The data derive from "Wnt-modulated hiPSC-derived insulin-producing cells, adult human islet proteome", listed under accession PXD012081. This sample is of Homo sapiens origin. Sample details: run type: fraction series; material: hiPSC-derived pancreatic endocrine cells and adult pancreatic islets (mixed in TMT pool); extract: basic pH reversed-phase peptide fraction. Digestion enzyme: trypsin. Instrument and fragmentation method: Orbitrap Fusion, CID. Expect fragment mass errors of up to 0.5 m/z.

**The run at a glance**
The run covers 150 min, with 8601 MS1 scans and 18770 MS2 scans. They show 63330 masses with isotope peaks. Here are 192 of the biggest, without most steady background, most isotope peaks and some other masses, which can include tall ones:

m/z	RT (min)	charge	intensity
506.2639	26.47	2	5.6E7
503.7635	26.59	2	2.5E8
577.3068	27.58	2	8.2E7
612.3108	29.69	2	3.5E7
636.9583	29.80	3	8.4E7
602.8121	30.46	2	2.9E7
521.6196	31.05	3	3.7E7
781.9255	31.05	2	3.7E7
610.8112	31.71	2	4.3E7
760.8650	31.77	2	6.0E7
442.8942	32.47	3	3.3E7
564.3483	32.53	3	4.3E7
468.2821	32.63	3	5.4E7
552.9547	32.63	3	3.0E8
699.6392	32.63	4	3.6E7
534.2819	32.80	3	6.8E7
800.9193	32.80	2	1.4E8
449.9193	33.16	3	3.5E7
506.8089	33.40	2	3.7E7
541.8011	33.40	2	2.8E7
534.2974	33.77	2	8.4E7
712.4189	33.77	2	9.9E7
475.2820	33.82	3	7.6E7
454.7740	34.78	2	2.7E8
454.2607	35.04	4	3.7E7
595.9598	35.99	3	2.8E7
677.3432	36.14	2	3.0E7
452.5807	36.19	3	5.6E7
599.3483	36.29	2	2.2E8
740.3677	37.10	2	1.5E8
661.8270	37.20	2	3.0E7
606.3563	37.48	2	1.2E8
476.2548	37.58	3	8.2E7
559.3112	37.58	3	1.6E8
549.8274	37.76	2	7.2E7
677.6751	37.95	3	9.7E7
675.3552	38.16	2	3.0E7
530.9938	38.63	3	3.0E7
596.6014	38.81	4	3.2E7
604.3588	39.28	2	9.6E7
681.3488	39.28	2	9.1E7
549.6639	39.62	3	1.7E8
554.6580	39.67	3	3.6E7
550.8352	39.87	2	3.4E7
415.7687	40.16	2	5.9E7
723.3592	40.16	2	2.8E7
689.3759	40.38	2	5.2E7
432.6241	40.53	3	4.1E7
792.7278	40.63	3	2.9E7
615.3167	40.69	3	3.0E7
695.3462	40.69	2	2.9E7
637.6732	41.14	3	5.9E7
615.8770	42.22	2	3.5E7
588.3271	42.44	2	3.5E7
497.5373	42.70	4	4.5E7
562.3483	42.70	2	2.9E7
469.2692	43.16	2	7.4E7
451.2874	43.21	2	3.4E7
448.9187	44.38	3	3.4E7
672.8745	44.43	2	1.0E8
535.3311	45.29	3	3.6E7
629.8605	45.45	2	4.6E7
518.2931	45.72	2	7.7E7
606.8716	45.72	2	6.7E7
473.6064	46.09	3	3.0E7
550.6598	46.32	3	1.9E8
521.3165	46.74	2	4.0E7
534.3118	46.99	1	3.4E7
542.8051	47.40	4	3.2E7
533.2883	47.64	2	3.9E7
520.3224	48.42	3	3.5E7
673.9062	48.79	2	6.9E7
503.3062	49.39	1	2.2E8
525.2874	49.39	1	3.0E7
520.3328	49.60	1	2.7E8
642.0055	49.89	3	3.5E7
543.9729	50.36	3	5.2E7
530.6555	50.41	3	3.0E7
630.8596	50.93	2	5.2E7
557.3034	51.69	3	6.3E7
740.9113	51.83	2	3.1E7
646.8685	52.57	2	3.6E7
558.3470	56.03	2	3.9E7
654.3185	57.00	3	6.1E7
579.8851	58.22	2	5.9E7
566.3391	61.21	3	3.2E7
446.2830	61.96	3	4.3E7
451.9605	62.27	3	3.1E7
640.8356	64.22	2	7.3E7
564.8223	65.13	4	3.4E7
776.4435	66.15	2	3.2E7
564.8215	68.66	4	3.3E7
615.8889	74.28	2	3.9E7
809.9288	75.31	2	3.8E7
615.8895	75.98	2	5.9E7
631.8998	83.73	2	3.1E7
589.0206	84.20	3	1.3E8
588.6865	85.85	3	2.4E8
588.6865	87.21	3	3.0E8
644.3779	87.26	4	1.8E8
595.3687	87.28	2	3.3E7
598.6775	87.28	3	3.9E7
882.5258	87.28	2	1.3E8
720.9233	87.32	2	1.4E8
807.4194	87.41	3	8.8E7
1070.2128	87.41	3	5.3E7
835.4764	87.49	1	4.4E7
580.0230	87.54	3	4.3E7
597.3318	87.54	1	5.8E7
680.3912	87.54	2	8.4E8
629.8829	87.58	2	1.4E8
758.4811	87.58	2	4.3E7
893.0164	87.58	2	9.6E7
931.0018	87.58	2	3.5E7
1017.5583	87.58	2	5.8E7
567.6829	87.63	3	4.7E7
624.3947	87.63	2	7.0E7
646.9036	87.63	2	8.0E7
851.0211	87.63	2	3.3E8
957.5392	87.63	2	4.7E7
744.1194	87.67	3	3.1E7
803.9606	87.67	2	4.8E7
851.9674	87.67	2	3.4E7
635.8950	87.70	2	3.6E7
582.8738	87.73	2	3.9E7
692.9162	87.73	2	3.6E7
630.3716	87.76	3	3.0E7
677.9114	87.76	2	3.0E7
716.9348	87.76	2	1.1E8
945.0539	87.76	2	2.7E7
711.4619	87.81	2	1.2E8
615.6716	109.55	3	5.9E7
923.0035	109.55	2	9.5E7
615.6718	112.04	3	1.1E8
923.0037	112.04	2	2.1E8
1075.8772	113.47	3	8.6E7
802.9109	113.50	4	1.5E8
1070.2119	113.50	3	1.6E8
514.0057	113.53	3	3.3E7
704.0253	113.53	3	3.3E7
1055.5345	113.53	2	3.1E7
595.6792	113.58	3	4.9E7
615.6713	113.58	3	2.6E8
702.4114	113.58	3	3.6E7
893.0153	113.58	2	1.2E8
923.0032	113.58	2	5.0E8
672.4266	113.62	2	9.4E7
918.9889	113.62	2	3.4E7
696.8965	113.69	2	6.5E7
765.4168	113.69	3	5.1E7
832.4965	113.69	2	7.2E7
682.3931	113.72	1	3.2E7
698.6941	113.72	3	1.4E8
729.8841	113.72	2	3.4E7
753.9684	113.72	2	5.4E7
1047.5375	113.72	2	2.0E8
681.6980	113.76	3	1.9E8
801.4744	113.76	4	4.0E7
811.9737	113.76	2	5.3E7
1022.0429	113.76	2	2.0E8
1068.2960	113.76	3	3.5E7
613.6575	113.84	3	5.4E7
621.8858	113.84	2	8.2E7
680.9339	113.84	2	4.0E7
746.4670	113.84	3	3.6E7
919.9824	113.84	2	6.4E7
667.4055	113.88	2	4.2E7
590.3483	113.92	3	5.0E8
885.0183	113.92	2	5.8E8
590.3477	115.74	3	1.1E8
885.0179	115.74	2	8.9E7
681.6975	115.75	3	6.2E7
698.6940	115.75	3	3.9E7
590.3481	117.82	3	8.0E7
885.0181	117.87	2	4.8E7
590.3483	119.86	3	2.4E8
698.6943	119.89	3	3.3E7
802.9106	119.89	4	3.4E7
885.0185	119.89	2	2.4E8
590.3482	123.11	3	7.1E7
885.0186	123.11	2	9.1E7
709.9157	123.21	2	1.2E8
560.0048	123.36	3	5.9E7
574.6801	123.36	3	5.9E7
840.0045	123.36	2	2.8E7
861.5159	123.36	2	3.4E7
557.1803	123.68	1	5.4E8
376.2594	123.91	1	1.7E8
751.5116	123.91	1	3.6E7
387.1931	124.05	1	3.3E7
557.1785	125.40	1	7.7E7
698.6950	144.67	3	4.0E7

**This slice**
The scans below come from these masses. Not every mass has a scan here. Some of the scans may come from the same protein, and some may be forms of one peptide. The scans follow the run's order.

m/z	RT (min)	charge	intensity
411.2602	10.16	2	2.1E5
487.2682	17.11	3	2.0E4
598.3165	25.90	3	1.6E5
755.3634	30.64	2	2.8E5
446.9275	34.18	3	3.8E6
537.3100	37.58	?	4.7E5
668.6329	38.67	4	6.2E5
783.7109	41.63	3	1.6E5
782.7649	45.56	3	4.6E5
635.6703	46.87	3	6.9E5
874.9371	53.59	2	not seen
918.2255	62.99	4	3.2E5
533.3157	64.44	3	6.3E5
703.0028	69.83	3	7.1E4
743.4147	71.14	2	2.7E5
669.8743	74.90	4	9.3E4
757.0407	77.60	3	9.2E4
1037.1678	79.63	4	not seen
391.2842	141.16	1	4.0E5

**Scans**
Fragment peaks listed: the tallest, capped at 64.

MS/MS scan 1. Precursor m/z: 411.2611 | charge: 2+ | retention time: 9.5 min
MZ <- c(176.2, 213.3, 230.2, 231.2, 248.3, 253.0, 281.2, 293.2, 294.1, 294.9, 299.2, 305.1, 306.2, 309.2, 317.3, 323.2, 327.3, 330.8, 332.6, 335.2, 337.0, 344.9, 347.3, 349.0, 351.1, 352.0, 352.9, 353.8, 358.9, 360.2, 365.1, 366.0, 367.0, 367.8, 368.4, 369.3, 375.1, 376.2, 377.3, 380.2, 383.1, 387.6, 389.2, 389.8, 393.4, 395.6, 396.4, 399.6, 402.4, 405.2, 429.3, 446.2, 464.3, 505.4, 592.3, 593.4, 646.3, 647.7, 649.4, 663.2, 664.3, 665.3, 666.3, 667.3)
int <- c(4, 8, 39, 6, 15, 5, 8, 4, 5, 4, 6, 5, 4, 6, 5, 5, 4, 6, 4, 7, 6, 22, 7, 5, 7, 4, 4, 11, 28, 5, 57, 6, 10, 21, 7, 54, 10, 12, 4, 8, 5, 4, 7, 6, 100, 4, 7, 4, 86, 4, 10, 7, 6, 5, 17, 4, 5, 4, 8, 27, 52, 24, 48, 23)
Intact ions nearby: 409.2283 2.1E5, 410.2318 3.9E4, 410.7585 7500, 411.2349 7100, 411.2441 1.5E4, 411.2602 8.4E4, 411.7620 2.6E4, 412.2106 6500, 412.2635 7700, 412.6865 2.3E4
Matched peaks: none
Possible sequences: unknown

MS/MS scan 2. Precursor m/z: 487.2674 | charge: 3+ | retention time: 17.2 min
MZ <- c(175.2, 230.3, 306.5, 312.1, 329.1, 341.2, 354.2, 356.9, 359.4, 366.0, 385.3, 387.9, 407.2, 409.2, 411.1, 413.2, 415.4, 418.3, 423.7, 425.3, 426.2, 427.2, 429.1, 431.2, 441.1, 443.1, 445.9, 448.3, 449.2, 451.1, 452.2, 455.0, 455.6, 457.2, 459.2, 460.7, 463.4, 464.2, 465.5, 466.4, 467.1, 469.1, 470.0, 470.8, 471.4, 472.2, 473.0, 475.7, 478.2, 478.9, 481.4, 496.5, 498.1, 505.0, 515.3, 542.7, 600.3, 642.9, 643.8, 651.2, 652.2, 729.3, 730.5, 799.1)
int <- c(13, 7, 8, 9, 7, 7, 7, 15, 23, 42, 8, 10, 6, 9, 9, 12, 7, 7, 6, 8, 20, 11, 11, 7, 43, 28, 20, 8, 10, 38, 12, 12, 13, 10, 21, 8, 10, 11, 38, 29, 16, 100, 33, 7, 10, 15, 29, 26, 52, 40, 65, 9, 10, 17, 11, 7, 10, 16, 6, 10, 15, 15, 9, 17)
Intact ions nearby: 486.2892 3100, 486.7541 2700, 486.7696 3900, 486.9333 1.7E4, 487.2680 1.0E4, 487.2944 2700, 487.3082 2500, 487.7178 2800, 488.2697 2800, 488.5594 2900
Matched peaks: none
Possible sequences: no confident match

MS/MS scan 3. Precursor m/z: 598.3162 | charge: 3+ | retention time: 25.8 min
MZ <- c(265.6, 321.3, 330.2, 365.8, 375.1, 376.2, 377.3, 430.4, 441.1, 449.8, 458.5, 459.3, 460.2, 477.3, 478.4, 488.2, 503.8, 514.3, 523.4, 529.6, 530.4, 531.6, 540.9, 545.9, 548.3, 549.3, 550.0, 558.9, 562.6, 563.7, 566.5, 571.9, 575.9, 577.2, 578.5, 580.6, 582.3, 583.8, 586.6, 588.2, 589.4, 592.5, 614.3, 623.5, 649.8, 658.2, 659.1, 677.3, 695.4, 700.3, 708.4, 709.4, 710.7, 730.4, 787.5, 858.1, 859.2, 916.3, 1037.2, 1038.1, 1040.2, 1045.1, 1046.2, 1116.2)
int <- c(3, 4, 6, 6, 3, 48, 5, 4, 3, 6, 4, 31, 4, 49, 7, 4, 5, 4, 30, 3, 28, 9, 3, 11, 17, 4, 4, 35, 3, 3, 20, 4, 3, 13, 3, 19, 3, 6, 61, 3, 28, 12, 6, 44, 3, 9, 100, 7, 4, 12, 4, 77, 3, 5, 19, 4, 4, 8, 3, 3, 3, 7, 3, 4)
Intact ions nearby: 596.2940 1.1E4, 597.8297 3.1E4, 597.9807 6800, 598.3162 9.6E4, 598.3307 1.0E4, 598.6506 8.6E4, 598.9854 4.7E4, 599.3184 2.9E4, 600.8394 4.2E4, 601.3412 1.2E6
Matched peaks:
m/z 376.2: y1+
m/z 477.3: y2+
m/z 548.3: y3+
m/z 677.3: y4+
m/z 503.8: y7++
m/z 459.3: b2+
m/z 787.5: b6+
m/z 523.4: b8++
m/z 558.9: b9++
m/z 623.5: b10++
m/z 659.1: b11++
m/z 709.4: b12++
m/z 530.4: y3-H2O+
m/z 730.4: y5-H2O+
m/z 700.3: b5+ or b12-H2O++
m/z 592.5: parent-H2O+++
m/z 377.3: y1+ isotope
m/z 478.4: y2+ isotope
m/z 549.3: y3+ isotope
Possible sequences:
#1 [+229.1629]-TQPGSSEEAEATK[+229.1629] 99%
Protein: Rho guanine nucleotide exchange factor 5 (ARHGEF5, Q12774)

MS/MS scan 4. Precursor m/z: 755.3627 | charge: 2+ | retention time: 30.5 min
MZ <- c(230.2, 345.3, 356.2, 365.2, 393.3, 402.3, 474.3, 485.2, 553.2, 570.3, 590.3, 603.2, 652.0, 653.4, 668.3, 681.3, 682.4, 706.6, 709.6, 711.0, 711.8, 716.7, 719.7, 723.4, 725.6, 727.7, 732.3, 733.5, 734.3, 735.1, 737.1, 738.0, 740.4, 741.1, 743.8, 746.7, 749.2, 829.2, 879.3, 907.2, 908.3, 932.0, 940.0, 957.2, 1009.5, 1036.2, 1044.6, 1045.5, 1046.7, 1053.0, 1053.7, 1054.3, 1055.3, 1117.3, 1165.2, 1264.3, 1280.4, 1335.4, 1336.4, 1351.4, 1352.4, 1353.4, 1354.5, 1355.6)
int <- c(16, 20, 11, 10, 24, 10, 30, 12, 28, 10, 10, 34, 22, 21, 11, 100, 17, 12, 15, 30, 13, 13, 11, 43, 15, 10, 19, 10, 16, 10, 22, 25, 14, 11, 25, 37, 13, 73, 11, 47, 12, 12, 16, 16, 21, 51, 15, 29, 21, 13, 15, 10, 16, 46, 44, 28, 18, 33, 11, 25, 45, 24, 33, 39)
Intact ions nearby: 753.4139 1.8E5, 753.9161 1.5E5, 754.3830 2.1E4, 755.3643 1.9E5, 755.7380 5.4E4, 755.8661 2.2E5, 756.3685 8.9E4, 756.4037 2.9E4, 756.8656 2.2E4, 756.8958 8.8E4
Matched peaks:
m/z 345.3: y3+
m/z 474.3: y4+
m/z 603.2: y5+
m/z 732.3: y6+
m/z 829.2: y7+
m/z 957.2: y8+
m/z 1117.3: y9+
m/z 393.3: b1+
m/z 553.2: b2+
m/z 681.3: b3+
m/z 907.2: b5+
m/z 1036.2: b6+
m/z 1165.2: b7+
m/z 1264.3: b8+
m/z 1335.4: b9+
m/z 365.2: a1+
m/z 746.7: parent-H2O++
m/z 682.4: b3+ isotope
m/z 733.5: y6+ isotope
m/z 908.3: b5+ isotope
m/z 1336.4: b9+ isotope
Possible sequences:
#1 [+229.1629]-YC[+57.0215]QPEEEVAR 99%
Protein: DnaJ homolog subfamily C member 14 (DNAJC14, Q6Y2X3)

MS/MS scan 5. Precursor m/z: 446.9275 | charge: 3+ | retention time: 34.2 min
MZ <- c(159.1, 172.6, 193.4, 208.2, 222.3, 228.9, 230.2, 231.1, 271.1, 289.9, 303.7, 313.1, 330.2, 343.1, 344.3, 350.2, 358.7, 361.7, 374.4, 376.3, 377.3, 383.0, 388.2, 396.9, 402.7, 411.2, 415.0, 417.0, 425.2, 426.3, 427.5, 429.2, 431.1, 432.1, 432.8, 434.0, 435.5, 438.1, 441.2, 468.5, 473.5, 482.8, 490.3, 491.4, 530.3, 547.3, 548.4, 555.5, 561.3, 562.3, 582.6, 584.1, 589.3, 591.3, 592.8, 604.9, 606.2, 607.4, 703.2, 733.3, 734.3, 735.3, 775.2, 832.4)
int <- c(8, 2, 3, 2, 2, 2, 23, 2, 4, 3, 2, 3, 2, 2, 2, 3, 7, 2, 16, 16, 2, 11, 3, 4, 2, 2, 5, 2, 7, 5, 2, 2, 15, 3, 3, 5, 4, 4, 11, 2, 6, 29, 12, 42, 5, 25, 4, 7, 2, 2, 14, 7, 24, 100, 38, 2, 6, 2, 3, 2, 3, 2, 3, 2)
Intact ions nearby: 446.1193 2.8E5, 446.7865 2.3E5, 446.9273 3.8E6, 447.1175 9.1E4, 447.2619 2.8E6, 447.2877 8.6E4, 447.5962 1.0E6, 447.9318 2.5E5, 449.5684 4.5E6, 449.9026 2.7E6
Matched peaks:
m/z 376.3: y1+
m/z 490.3: y2+
m/z 547.3: y3+
m/z 589.3: b3-NH3+
m/z 441.2: parent-H2O+++
m/z 159.1: imm(W)
m/z 377.3: y1+ isotope
m/z 548.4: y3+ isotope
Possible sequences:
#1 [+229.1629]-RGYWGNK[+229.1629] 99%
Protein: Small ribosomal subunit protein uS5 (RPS2, P15880)

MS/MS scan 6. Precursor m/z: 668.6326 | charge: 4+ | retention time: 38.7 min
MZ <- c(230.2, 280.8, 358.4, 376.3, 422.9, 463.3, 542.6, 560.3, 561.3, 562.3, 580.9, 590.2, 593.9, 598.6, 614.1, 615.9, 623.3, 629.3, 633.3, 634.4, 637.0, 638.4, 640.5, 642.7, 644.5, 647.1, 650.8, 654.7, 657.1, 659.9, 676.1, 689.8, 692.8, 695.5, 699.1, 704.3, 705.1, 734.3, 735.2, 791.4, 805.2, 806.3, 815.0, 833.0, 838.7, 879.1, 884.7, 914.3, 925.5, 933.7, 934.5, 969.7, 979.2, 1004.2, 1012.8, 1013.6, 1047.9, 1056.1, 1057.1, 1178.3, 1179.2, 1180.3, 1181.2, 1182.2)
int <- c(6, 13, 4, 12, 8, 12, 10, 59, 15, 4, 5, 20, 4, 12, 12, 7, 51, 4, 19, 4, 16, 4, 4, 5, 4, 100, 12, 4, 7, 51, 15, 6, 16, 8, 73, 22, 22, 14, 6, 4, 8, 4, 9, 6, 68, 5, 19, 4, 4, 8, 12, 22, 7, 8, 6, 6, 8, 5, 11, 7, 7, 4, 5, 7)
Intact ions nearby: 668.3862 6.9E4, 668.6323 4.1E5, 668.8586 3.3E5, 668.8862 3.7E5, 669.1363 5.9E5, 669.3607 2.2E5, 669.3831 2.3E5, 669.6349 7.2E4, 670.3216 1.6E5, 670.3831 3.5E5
Matched peaks:
m/z 376.3: y1+
m/z 463.3: y2+
m/z 560.3: y3+
m/z 280.8: y3++
m/z 879.1: y16++
m/z 979.2: y18++
m/z 422.9: b4++
m/z 593.9: b8++
m/z 542.6: b12+++
m/z 884.7: b14++
m/z 590.2: b14+++
m/z 934.5: b15++
m/z 623.3: b15+++
m/z 969.7: b16++
m/z 676.1: b17+++
m/z 629.3: y4-H2O+
m/z 647.1: b16+++ or y18-H2O+++
m/z 734.3: y5+ or y13-H2O++
m/z 561.3: y3+ isotope
Possible sequences:
#1 [+229.1629]-AK[+229.1629]GEAAAERPGEAAVASSPSK[+229.1629] 99%
Protein: Myristoylated alanine-rich C-kinase substrate (MARCKS, P29966)

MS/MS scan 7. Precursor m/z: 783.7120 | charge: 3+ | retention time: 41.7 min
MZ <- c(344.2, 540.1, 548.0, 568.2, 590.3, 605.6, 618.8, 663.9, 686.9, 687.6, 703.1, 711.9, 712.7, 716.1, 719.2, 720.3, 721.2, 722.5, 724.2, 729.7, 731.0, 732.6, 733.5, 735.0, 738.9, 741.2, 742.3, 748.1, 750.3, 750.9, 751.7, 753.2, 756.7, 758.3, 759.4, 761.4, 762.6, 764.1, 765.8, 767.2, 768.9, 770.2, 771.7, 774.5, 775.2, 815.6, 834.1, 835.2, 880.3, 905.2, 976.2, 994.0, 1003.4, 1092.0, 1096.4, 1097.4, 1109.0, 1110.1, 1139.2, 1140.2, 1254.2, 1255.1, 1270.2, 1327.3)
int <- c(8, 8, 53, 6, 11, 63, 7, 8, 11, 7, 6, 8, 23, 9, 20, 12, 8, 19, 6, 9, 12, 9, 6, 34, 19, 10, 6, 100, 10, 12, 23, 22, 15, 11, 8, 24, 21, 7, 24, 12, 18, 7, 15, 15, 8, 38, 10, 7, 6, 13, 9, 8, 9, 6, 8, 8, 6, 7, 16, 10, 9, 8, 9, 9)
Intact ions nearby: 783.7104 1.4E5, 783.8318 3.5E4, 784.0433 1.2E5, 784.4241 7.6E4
Matched peaks:
m/z 590.3: y5+
m/z 719.2: y6+
m/z 905.2: y8+
m/z 976.2: y9+
m/z 1139.2: y10+
m/z 1254.2: y11+
m/z 548.0: b8++
m/z 605.6: b9++
m/z 686.9: b10++
m/z 722.5: b11++
m/z 758.3: b12++
m/z 815.6: b13++
m/z 1003.4: b16++
m/z 618.8: y11-H2O++
m/z 568.2: b3-NH3+
m/z 834.1: y7+ or y15++
m/z 720.3: y6+ isotope
m/z 1140.2: y10+ isotope
m/z 1255.1: y11+ isotope
Possible sequences:
#1 [+229.1629]-QRAPLPSDDYAADESC[+57.0215]APR isolated at M+1 90%
Protein: KICSTOR complex protein SZT2 (SZT2, Q5T011)

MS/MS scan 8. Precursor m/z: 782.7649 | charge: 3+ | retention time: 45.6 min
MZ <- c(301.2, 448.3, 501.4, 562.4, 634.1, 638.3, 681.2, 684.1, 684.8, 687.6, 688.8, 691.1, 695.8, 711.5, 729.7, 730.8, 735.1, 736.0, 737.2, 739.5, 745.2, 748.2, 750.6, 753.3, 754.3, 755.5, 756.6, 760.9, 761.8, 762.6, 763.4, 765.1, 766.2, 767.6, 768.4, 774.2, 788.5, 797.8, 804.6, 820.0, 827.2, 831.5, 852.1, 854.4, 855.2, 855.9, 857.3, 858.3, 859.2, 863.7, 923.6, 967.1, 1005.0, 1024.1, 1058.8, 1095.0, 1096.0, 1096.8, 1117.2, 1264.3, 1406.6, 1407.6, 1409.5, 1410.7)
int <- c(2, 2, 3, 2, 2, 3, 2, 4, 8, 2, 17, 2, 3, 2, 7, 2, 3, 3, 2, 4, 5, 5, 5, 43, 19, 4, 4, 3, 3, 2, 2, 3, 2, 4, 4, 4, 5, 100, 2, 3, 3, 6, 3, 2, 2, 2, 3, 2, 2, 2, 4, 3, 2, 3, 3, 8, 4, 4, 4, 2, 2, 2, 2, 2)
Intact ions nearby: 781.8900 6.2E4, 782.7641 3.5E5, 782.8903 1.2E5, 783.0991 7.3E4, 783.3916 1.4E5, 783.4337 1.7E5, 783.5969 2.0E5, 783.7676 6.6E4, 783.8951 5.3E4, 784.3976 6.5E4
Matched peaks:
m/z 739.5: y6+
m/z 797.8: y12++
m/z 923.6: y14++
m/z 301.2: b1+
m/z 501.4: b3+
m/z 753.3: b5+
m/z 748.2: b10++
m/z 804.6: b11++
m/z 1005.0: b15++
m/z 754.3: b5+ isotope
Possible sequences:
#1 [+229.1629]-ATVHDPETGK[+229.1629]LTTAQYR 99%
Protein: Isoform 2 of Prolyl 4-hydroxylase subunit alpha-1 (P4HA1, P13674-2) (or a close relative)

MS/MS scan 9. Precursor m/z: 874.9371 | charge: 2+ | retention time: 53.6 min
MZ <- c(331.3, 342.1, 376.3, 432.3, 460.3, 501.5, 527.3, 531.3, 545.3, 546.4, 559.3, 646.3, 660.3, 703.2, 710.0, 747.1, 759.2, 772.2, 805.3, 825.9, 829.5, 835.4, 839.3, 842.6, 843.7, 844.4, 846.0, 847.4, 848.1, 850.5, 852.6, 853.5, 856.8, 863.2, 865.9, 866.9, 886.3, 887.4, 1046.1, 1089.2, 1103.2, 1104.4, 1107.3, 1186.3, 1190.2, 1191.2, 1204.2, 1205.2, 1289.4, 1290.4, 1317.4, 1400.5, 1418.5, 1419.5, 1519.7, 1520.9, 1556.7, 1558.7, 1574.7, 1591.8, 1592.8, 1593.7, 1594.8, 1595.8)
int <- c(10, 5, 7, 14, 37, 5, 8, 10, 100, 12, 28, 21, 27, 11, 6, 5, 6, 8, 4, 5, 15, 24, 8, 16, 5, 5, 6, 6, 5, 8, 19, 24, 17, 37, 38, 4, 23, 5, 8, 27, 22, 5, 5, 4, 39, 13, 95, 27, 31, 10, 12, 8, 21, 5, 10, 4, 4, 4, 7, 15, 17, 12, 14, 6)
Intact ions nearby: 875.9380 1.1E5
Matched peaks:
m/z 545.3: y5+
m/z 660.3: y6+
m/z 886.3: y8+
m/z 1103.2: y10+
m/z 1190.2: y11+
m/z 1289.4: y12+
m/z 460.3: b2+
m/z 559.3: b3+
m/z 646.3: b4+
m/z 703.2: b5+
m/z 863.2: b6+
m/z 1089.2: b8+
m/z 1204.2: b9+
m/z 1317.4: b10+
m/z 1574.7: b13+
m/z 527.3: y5-H2O+
m/z 772.2: y7-NH3+
m/z 1186.3: b9-H2O+
m/z 1556.7: b13-H2O+
m/z 531.3: a3+
m/z 835.4: a6+
m/z 331.3: y3+ or b1+
m/z 432.3: y4+ or a2+
m/z 1400.5: b11-H2O+ or y13-H2O+
m/z 1418.5: y13+ or b11+
m/z 865.9: parent-H2O++
m/z 546.4: y5+ isotope
m/z 887.4: y8+ isotope
m/z 1104.4: y10+ isotope
m/z 1191.2: y11+ isotope
m/z 1205.2: b9+ isotope
m/z 1290.4: y12+ isotope
Possible sequences:
#1 [+229.1629]-TEVSGC[+57.0215]PEDLTVGR 99%
Protein: Nucleolar protein 4-like (NOL4L, Q96MY1)

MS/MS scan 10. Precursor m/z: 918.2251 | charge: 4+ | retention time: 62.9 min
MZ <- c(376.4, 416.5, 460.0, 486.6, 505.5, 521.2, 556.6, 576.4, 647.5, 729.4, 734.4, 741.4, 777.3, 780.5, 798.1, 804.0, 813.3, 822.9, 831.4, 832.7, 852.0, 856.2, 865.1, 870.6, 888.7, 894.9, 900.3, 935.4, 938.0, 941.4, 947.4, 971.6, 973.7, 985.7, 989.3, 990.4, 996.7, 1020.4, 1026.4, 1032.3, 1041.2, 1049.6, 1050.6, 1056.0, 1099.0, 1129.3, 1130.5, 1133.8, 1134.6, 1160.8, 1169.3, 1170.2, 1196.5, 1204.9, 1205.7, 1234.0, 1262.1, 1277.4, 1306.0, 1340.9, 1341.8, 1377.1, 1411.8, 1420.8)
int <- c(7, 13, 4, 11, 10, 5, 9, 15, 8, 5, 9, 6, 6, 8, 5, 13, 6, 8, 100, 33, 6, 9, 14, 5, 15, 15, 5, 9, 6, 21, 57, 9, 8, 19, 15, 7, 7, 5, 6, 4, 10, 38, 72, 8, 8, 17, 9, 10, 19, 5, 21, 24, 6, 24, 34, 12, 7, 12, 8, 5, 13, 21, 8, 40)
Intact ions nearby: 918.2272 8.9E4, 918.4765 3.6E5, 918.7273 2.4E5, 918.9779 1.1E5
Matched peaks:
m/z 376.4: y1+
m/z 505.5: y2+
m/z 576.4: y3+
m/z 647.5: y4+
m/z 734.4: y5+
m/z 831.4: y6+
m/z 416.5: y6++
m/z 460.0: y7++
m/z 989.3: y8+
m/z 729.4: b4+
m/z 985.7: b15++
m/z 1049.6: b16++
m/z 1134.6: b18++
m/z 1234.0: b21++
m/z 1277.4: b22++
m/z 1377.1: b25++
m/z 777.3: y16-H2O++
m/z 1262.1: y23-H2O++
m/z 1041.2: b16-H2O++
m/z 971.6: b7+ or y8-H2O+
m/z 1204.9: y11+ or b20++
m/z 990.4: y8+ isotope
Possible sequences:
#1 [+229.1629]-EELQANGSAPAADK[+229.1629]EEPAAAGSGAASPSAAEK[+229.1629] 99%
Protein: Myristoylated alanine-rich C-kinase substrate (MARCKS, P29966)

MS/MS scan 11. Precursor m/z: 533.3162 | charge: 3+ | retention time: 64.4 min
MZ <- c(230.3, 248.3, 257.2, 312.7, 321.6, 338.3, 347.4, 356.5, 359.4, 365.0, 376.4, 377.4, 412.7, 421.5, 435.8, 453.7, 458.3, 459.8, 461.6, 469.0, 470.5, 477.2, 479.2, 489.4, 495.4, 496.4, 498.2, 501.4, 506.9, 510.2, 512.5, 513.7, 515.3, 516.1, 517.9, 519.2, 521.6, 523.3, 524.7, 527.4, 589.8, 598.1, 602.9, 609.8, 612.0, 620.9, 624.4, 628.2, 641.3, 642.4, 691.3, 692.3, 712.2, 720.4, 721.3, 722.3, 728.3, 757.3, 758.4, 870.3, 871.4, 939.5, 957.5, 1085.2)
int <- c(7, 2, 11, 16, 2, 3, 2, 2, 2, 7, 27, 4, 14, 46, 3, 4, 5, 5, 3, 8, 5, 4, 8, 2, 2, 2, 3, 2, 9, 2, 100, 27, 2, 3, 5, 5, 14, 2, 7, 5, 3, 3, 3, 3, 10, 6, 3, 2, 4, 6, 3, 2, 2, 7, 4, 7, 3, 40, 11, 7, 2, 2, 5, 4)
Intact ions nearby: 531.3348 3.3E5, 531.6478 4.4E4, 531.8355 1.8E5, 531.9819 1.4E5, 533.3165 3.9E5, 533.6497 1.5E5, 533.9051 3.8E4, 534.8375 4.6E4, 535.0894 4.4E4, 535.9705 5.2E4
Matched peaks:
m/z 376.4: y1+
m/z 257.2: y2++
m/z 641.3: y3+
m/z 728.3: y4+
m/z 421.5: y5++
m/z 458.3: b2+
m/z 642.4: b4+
m/z 757.3: b5+
m/z 957.5: b7+
m/z 612.0: b9++
m/z 412.7: y5-NH3++ or y5-H2O++
m/z 377.4: y1+ isotope
m/z 758.4: b5+ isotope
Possible sequences:
#1 [+229.1629]-EVALDLSQHK[+229.1629] 99%
Protein: Sulfhydryl oxidase 1 (QSOX1, O00391)

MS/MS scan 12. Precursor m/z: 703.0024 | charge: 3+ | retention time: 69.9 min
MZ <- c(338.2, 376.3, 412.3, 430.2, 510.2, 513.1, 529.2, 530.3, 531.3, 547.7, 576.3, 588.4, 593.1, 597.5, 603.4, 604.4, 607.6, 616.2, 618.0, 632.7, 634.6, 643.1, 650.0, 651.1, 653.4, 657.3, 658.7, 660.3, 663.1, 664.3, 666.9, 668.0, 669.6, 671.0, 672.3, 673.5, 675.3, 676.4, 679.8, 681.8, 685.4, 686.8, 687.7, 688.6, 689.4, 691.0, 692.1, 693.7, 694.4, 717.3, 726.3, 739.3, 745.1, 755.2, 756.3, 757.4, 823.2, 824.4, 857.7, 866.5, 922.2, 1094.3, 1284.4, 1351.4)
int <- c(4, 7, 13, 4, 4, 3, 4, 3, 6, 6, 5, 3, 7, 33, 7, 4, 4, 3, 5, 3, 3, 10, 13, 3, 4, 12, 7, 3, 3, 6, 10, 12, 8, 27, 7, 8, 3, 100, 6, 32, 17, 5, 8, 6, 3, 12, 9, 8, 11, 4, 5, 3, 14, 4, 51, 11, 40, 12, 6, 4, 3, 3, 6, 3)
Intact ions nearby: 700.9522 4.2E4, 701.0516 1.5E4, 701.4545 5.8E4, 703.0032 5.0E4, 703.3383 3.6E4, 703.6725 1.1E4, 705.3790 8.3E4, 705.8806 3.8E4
Matched peaks:
m/z 338.2: y2+
m/z 823.2: y7+
m/z 412.3: y7++
m/z 922.2: y8+
m/z 1351.4: y12+
m/z 676.4: y12++
m/z 657.3: b5+
m/z 756.3: b6+
m/z 1284.4: b11+
m/z 643.1: b11++
m/z 691.0: b12++
m/z 757.4: b6+ isotope
m/z 824.4: y7+ isotope
Possible sequences:
#1 [+229.1629]-AGAVEVPGDC[+57.0215]VPSEGDYR 90%
Protein: Obscurin-like protein 1 (OBSL1, O75147)

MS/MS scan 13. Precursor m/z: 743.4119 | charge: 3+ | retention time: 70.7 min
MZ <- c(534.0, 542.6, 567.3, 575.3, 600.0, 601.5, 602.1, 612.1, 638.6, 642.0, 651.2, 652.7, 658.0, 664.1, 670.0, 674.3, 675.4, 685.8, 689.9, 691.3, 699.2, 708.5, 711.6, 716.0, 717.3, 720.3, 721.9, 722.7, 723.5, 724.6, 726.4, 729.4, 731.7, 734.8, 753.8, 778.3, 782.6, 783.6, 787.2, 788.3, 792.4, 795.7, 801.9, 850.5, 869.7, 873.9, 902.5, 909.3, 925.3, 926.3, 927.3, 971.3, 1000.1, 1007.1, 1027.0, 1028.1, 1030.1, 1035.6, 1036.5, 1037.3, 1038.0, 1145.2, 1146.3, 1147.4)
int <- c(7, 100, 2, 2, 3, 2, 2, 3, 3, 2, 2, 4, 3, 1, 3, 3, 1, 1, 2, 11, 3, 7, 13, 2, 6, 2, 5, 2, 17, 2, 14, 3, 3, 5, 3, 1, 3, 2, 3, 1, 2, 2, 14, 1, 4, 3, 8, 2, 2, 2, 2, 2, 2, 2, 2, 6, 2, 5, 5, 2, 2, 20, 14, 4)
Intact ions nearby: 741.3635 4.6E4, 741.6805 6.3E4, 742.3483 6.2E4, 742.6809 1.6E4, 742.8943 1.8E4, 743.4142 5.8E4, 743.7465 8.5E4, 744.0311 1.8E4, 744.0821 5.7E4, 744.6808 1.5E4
Matched peaks:
m/z 542.6: y7++
m/z 674.3: b4+
m/z 787.2: b5+
m/z 1145.2: b8+
m/z 675.4: b4+ isotope
m/z 788.3: b5+ isotope
m/z 1146.3: b8+ isotope
Possible sequences:
#1 [+229.1629]-C[+57.0215]NAVINEDPNNK[+229.1629]LIR 90%
Protein: Kinesin-like protein KIF1A (KIF1A, Q12756)

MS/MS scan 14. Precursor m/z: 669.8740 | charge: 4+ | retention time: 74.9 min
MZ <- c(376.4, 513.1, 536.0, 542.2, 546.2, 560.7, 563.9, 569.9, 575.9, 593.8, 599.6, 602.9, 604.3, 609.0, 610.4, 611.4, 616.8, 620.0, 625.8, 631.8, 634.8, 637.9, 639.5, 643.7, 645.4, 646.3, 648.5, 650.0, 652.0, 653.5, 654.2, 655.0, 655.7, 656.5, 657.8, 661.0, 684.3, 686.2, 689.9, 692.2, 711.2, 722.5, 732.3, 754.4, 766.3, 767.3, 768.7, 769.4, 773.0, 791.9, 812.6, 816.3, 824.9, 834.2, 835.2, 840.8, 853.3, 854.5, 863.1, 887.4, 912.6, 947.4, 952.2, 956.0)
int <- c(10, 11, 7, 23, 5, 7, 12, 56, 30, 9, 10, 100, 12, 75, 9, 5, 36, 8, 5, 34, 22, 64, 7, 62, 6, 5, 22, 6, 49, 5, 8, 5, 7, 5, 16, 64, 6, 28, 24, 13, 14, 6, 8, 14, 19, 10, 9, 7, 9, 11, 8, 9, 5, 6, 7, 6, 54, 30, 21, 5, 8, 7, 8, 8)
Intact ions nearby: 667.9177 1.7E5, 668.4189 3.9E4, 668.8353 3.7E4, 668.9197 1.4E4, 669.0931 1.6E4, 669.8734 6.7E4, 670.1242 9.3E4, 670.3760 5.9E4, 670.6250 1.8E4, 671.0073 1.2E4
Matched peaks:
m/z 546.2: y4+
m/z 766.3: y6+
m/z 853.3: y7+
m/z 952.2: y8+
m/z 812.6: b12++
m/z 863.1: b13++
m/z 575.9: b13+++
m/z 912.6: b14++
m/z 609.0: b14+++
m/z 956.0: b15++
m/z 637.9: b15+++
m/z 692.2: b16+++
m/z 542.2: b12+++ or b6++
m/z 767.3: y6+ isotope
m/z 854.5: y7+ isotope
Possible sequences:
#1 [+229.1629]-GRK[+229.1629]EPGVPASVSTVSYGELER 98%
Protein: Isoform 2 of Myosin-14 (MYH14, Q7Z406-2)

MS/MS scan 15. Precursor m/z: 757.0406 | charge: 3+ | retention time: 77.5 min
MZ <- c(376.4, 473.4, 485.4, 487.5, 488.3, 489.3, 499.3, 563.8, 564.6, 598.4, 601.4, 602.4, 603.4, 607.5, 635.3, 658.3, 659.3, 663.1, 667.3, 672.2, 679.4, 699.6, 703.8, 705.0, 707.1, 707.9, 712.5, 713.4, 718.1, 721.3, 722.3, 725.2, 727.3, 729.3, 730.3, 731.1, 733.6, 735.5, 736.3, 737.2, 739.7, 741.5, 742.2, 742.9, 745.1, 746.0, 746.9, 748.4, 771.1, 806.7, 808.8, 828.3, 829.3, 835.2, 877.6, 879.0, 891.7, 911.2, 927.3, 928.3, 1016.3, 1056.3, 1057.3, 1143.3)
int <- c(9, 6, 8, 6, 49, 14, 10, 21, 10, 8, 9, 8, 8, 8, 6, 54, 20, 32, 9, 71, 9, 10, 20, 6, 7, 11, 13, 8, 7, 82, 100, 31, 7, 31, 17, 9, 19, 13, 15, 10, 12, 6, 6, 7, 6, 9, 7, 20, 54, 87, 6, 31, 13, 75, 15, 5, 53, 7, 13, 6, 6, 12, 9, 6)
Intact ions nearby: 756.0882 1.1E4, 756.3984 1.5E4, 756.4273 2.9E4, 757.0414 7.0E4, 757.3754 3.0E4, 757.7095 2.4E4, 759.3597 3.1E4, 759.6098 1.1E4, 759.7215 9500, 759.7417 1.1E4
Matched peaks:
m/z 488.3: y4+
m/z 601.4: y5+
m/z 658.3: y6+
m/z 729.3: y7+
m/z 828.3: y8+
m/z 927.3: y9+
m/z 1056.3: y10+
m/z 722.3: y14++
m/z 667.3: b4+
m/z 499.3: b7++
m/z 607.5: b9++
m/z 672.2: b10++
m/z 721.3: b11++
m/z 771.1: b12++
m/z 806.7: b13++
m/z 835.2: b14++
m/z 891.7: b15++
m/z 563.8: b8++ or y11-NH3++
m/z 489.3: y4+ isotope
m/z 659.3: y6+ isotope
m/z 730.3: y7+ isotope
m/z 829.3: y8+ isotope
m/z 928.3: y9+ isotope
m/z 1057.3: y10+ isotope
Possible sequences:
#1 [+229.1629]-GQDHC[+57.0215]GIESEVVAGIPRTD 99%
Protein: Cathepsin B (CTSB, P07858)

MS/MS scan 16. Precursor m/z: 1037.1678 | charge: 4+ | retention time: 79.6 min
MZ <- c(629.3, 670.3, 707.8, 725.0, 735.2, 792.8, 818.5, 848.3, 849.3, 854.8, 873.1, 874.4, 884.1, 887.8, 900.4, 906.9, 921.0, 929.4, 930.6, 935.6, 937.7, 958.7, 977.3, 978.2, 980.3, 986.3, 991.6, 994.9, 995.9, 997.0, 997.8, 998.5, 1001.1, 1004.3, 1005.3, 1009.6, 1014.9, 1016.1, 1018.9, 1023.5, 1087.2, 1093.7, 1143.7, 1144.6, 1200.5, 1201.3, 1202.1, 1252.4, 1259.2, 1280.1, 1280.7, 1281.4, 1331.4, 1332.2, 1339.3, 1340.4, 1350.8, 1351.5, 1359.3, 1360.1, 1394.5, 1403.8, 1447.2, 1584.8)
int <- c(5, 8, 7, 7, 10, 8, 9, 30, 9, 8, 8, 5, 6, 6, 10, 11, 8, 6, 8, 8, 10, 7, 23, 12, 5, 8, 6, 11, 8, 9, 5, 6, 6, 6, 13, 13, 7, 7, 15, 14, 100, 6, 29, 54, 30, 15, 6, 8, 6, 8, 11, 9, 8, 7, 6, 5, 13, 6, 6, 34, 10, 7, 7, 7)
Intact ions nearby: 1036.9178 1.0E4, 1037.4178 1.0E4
Matched peaks:
m/z 873.1: y8+
m/z 629.3: y11++
m/z 937.7: y16++
m/z 994.9: y17++
m/z 1087.2: y19++
m/z 1143.7: y20++
m/z 1200.5: y21++
m/z 1280.7: y22++
m/z 906.9: y24+++
m/z 735.2: b5+
m/z 848.3: b6+
m/z 977.3: b7+
m/z 1252.4: b9+
m/z 849.3: b6+ isotope
m/z 978.2: b7+ isotope
Possible sequences:
#1 [+229.1629]-C[+57.0215]SNSGIEC[+57.0215]DSSGTC[+57.0215]INPSNWC[+57.0215]DGVSHC[+57.0215]PGGEDENR isolated at M+2 85%
#2 something unlisted 15%
Protein: Transmembrane protease serine 2 (TMPRSS2, O15393)

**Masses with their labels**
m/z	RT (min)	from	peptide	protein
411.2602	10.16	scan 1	unknown	-
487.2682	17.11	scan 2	unknown	-
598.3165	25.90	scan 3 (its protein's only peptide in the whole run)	[+229.1629]-TQPGSSEEAEATK[+229.1629]	ARHGEF5 (rests on one peptide)
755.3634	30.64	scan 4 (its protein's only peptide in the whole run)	[+229.1629]-YC[+57.0215]QPEEEVAR	DNAJC14 (rests on one peptide)
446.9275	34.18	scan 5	[+229.1629]-RGYWGNK[+229.1629]	RPS2
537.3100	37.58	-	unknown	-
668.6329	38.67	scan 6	[+229.1629]-AK[+229.1629]GEAAAERPGEAAVASSPSK[+229.1629]	MARCKS
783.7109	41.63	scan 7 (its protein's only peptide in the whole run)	[+229.1629]-QRAPLPSDDYAADESC[+57.0215]APR isolated at M+1	SZT2 (rests on one peptide)
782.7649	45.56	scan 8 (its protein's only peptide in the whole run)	[+229.1629]-ATVHDPETGK[+229.1629]LTTAQYR	P4HA1 (or a close relative) (rests on one peptide)
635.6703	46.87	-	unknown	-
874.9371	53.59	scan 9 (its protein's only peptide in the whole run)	[+229.1629]-TEVSGC[+57.0215]PEDLTVGR	NOL4L (rests on one peptide)
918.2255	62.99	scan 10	[+229.1629]-EELQANGSAPAADK[+229.1629]EEPAAAGSGAASPSAAEK[+229.1629]	MARCKS
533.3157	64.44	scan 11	[+229.1629]-EVALDLSQHK[+229.1629]	QSOX1
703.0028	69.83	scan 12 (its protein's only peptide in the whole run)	[+229.1629]-AGAVEVPGDC[+57.0215]VPSEGDYR	OBSL1 (rests on one peptide)
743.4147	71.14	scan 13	[+229.1629]-C[+57.0215]NAVINEDPNNK[+229.1629]LIR	KIF1A
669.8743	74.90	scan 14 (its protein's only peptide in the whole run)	[+229.1629]-GRK[+229.1629]EPGVPASVSTVSYGELER	MYH14 (rests on one peptide)
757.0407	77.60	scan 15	[+229.1629]-GQDHC[+57.0215]GIESEVVAGIPRTD	CTSB
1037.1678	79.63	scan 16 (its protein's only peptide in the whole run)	[+229.1629]-C[+57.0215]SNSGIEC[+57.0215]DSSGTC[+57.0215]INPSNWC[+57.0215]DGVSHC[+57.0215]PGGEDENR isolated at M+2	TMPRSS2 (rests on one peptide)
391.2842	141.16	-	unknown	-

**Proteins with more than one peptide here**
- Scans 6 and 10: 2 peptides of Myristoylated alanine-rich C-kinase substrate (MARCKS, P29966). These scans cover residues 10-30 and 56-87 of its 332 residues.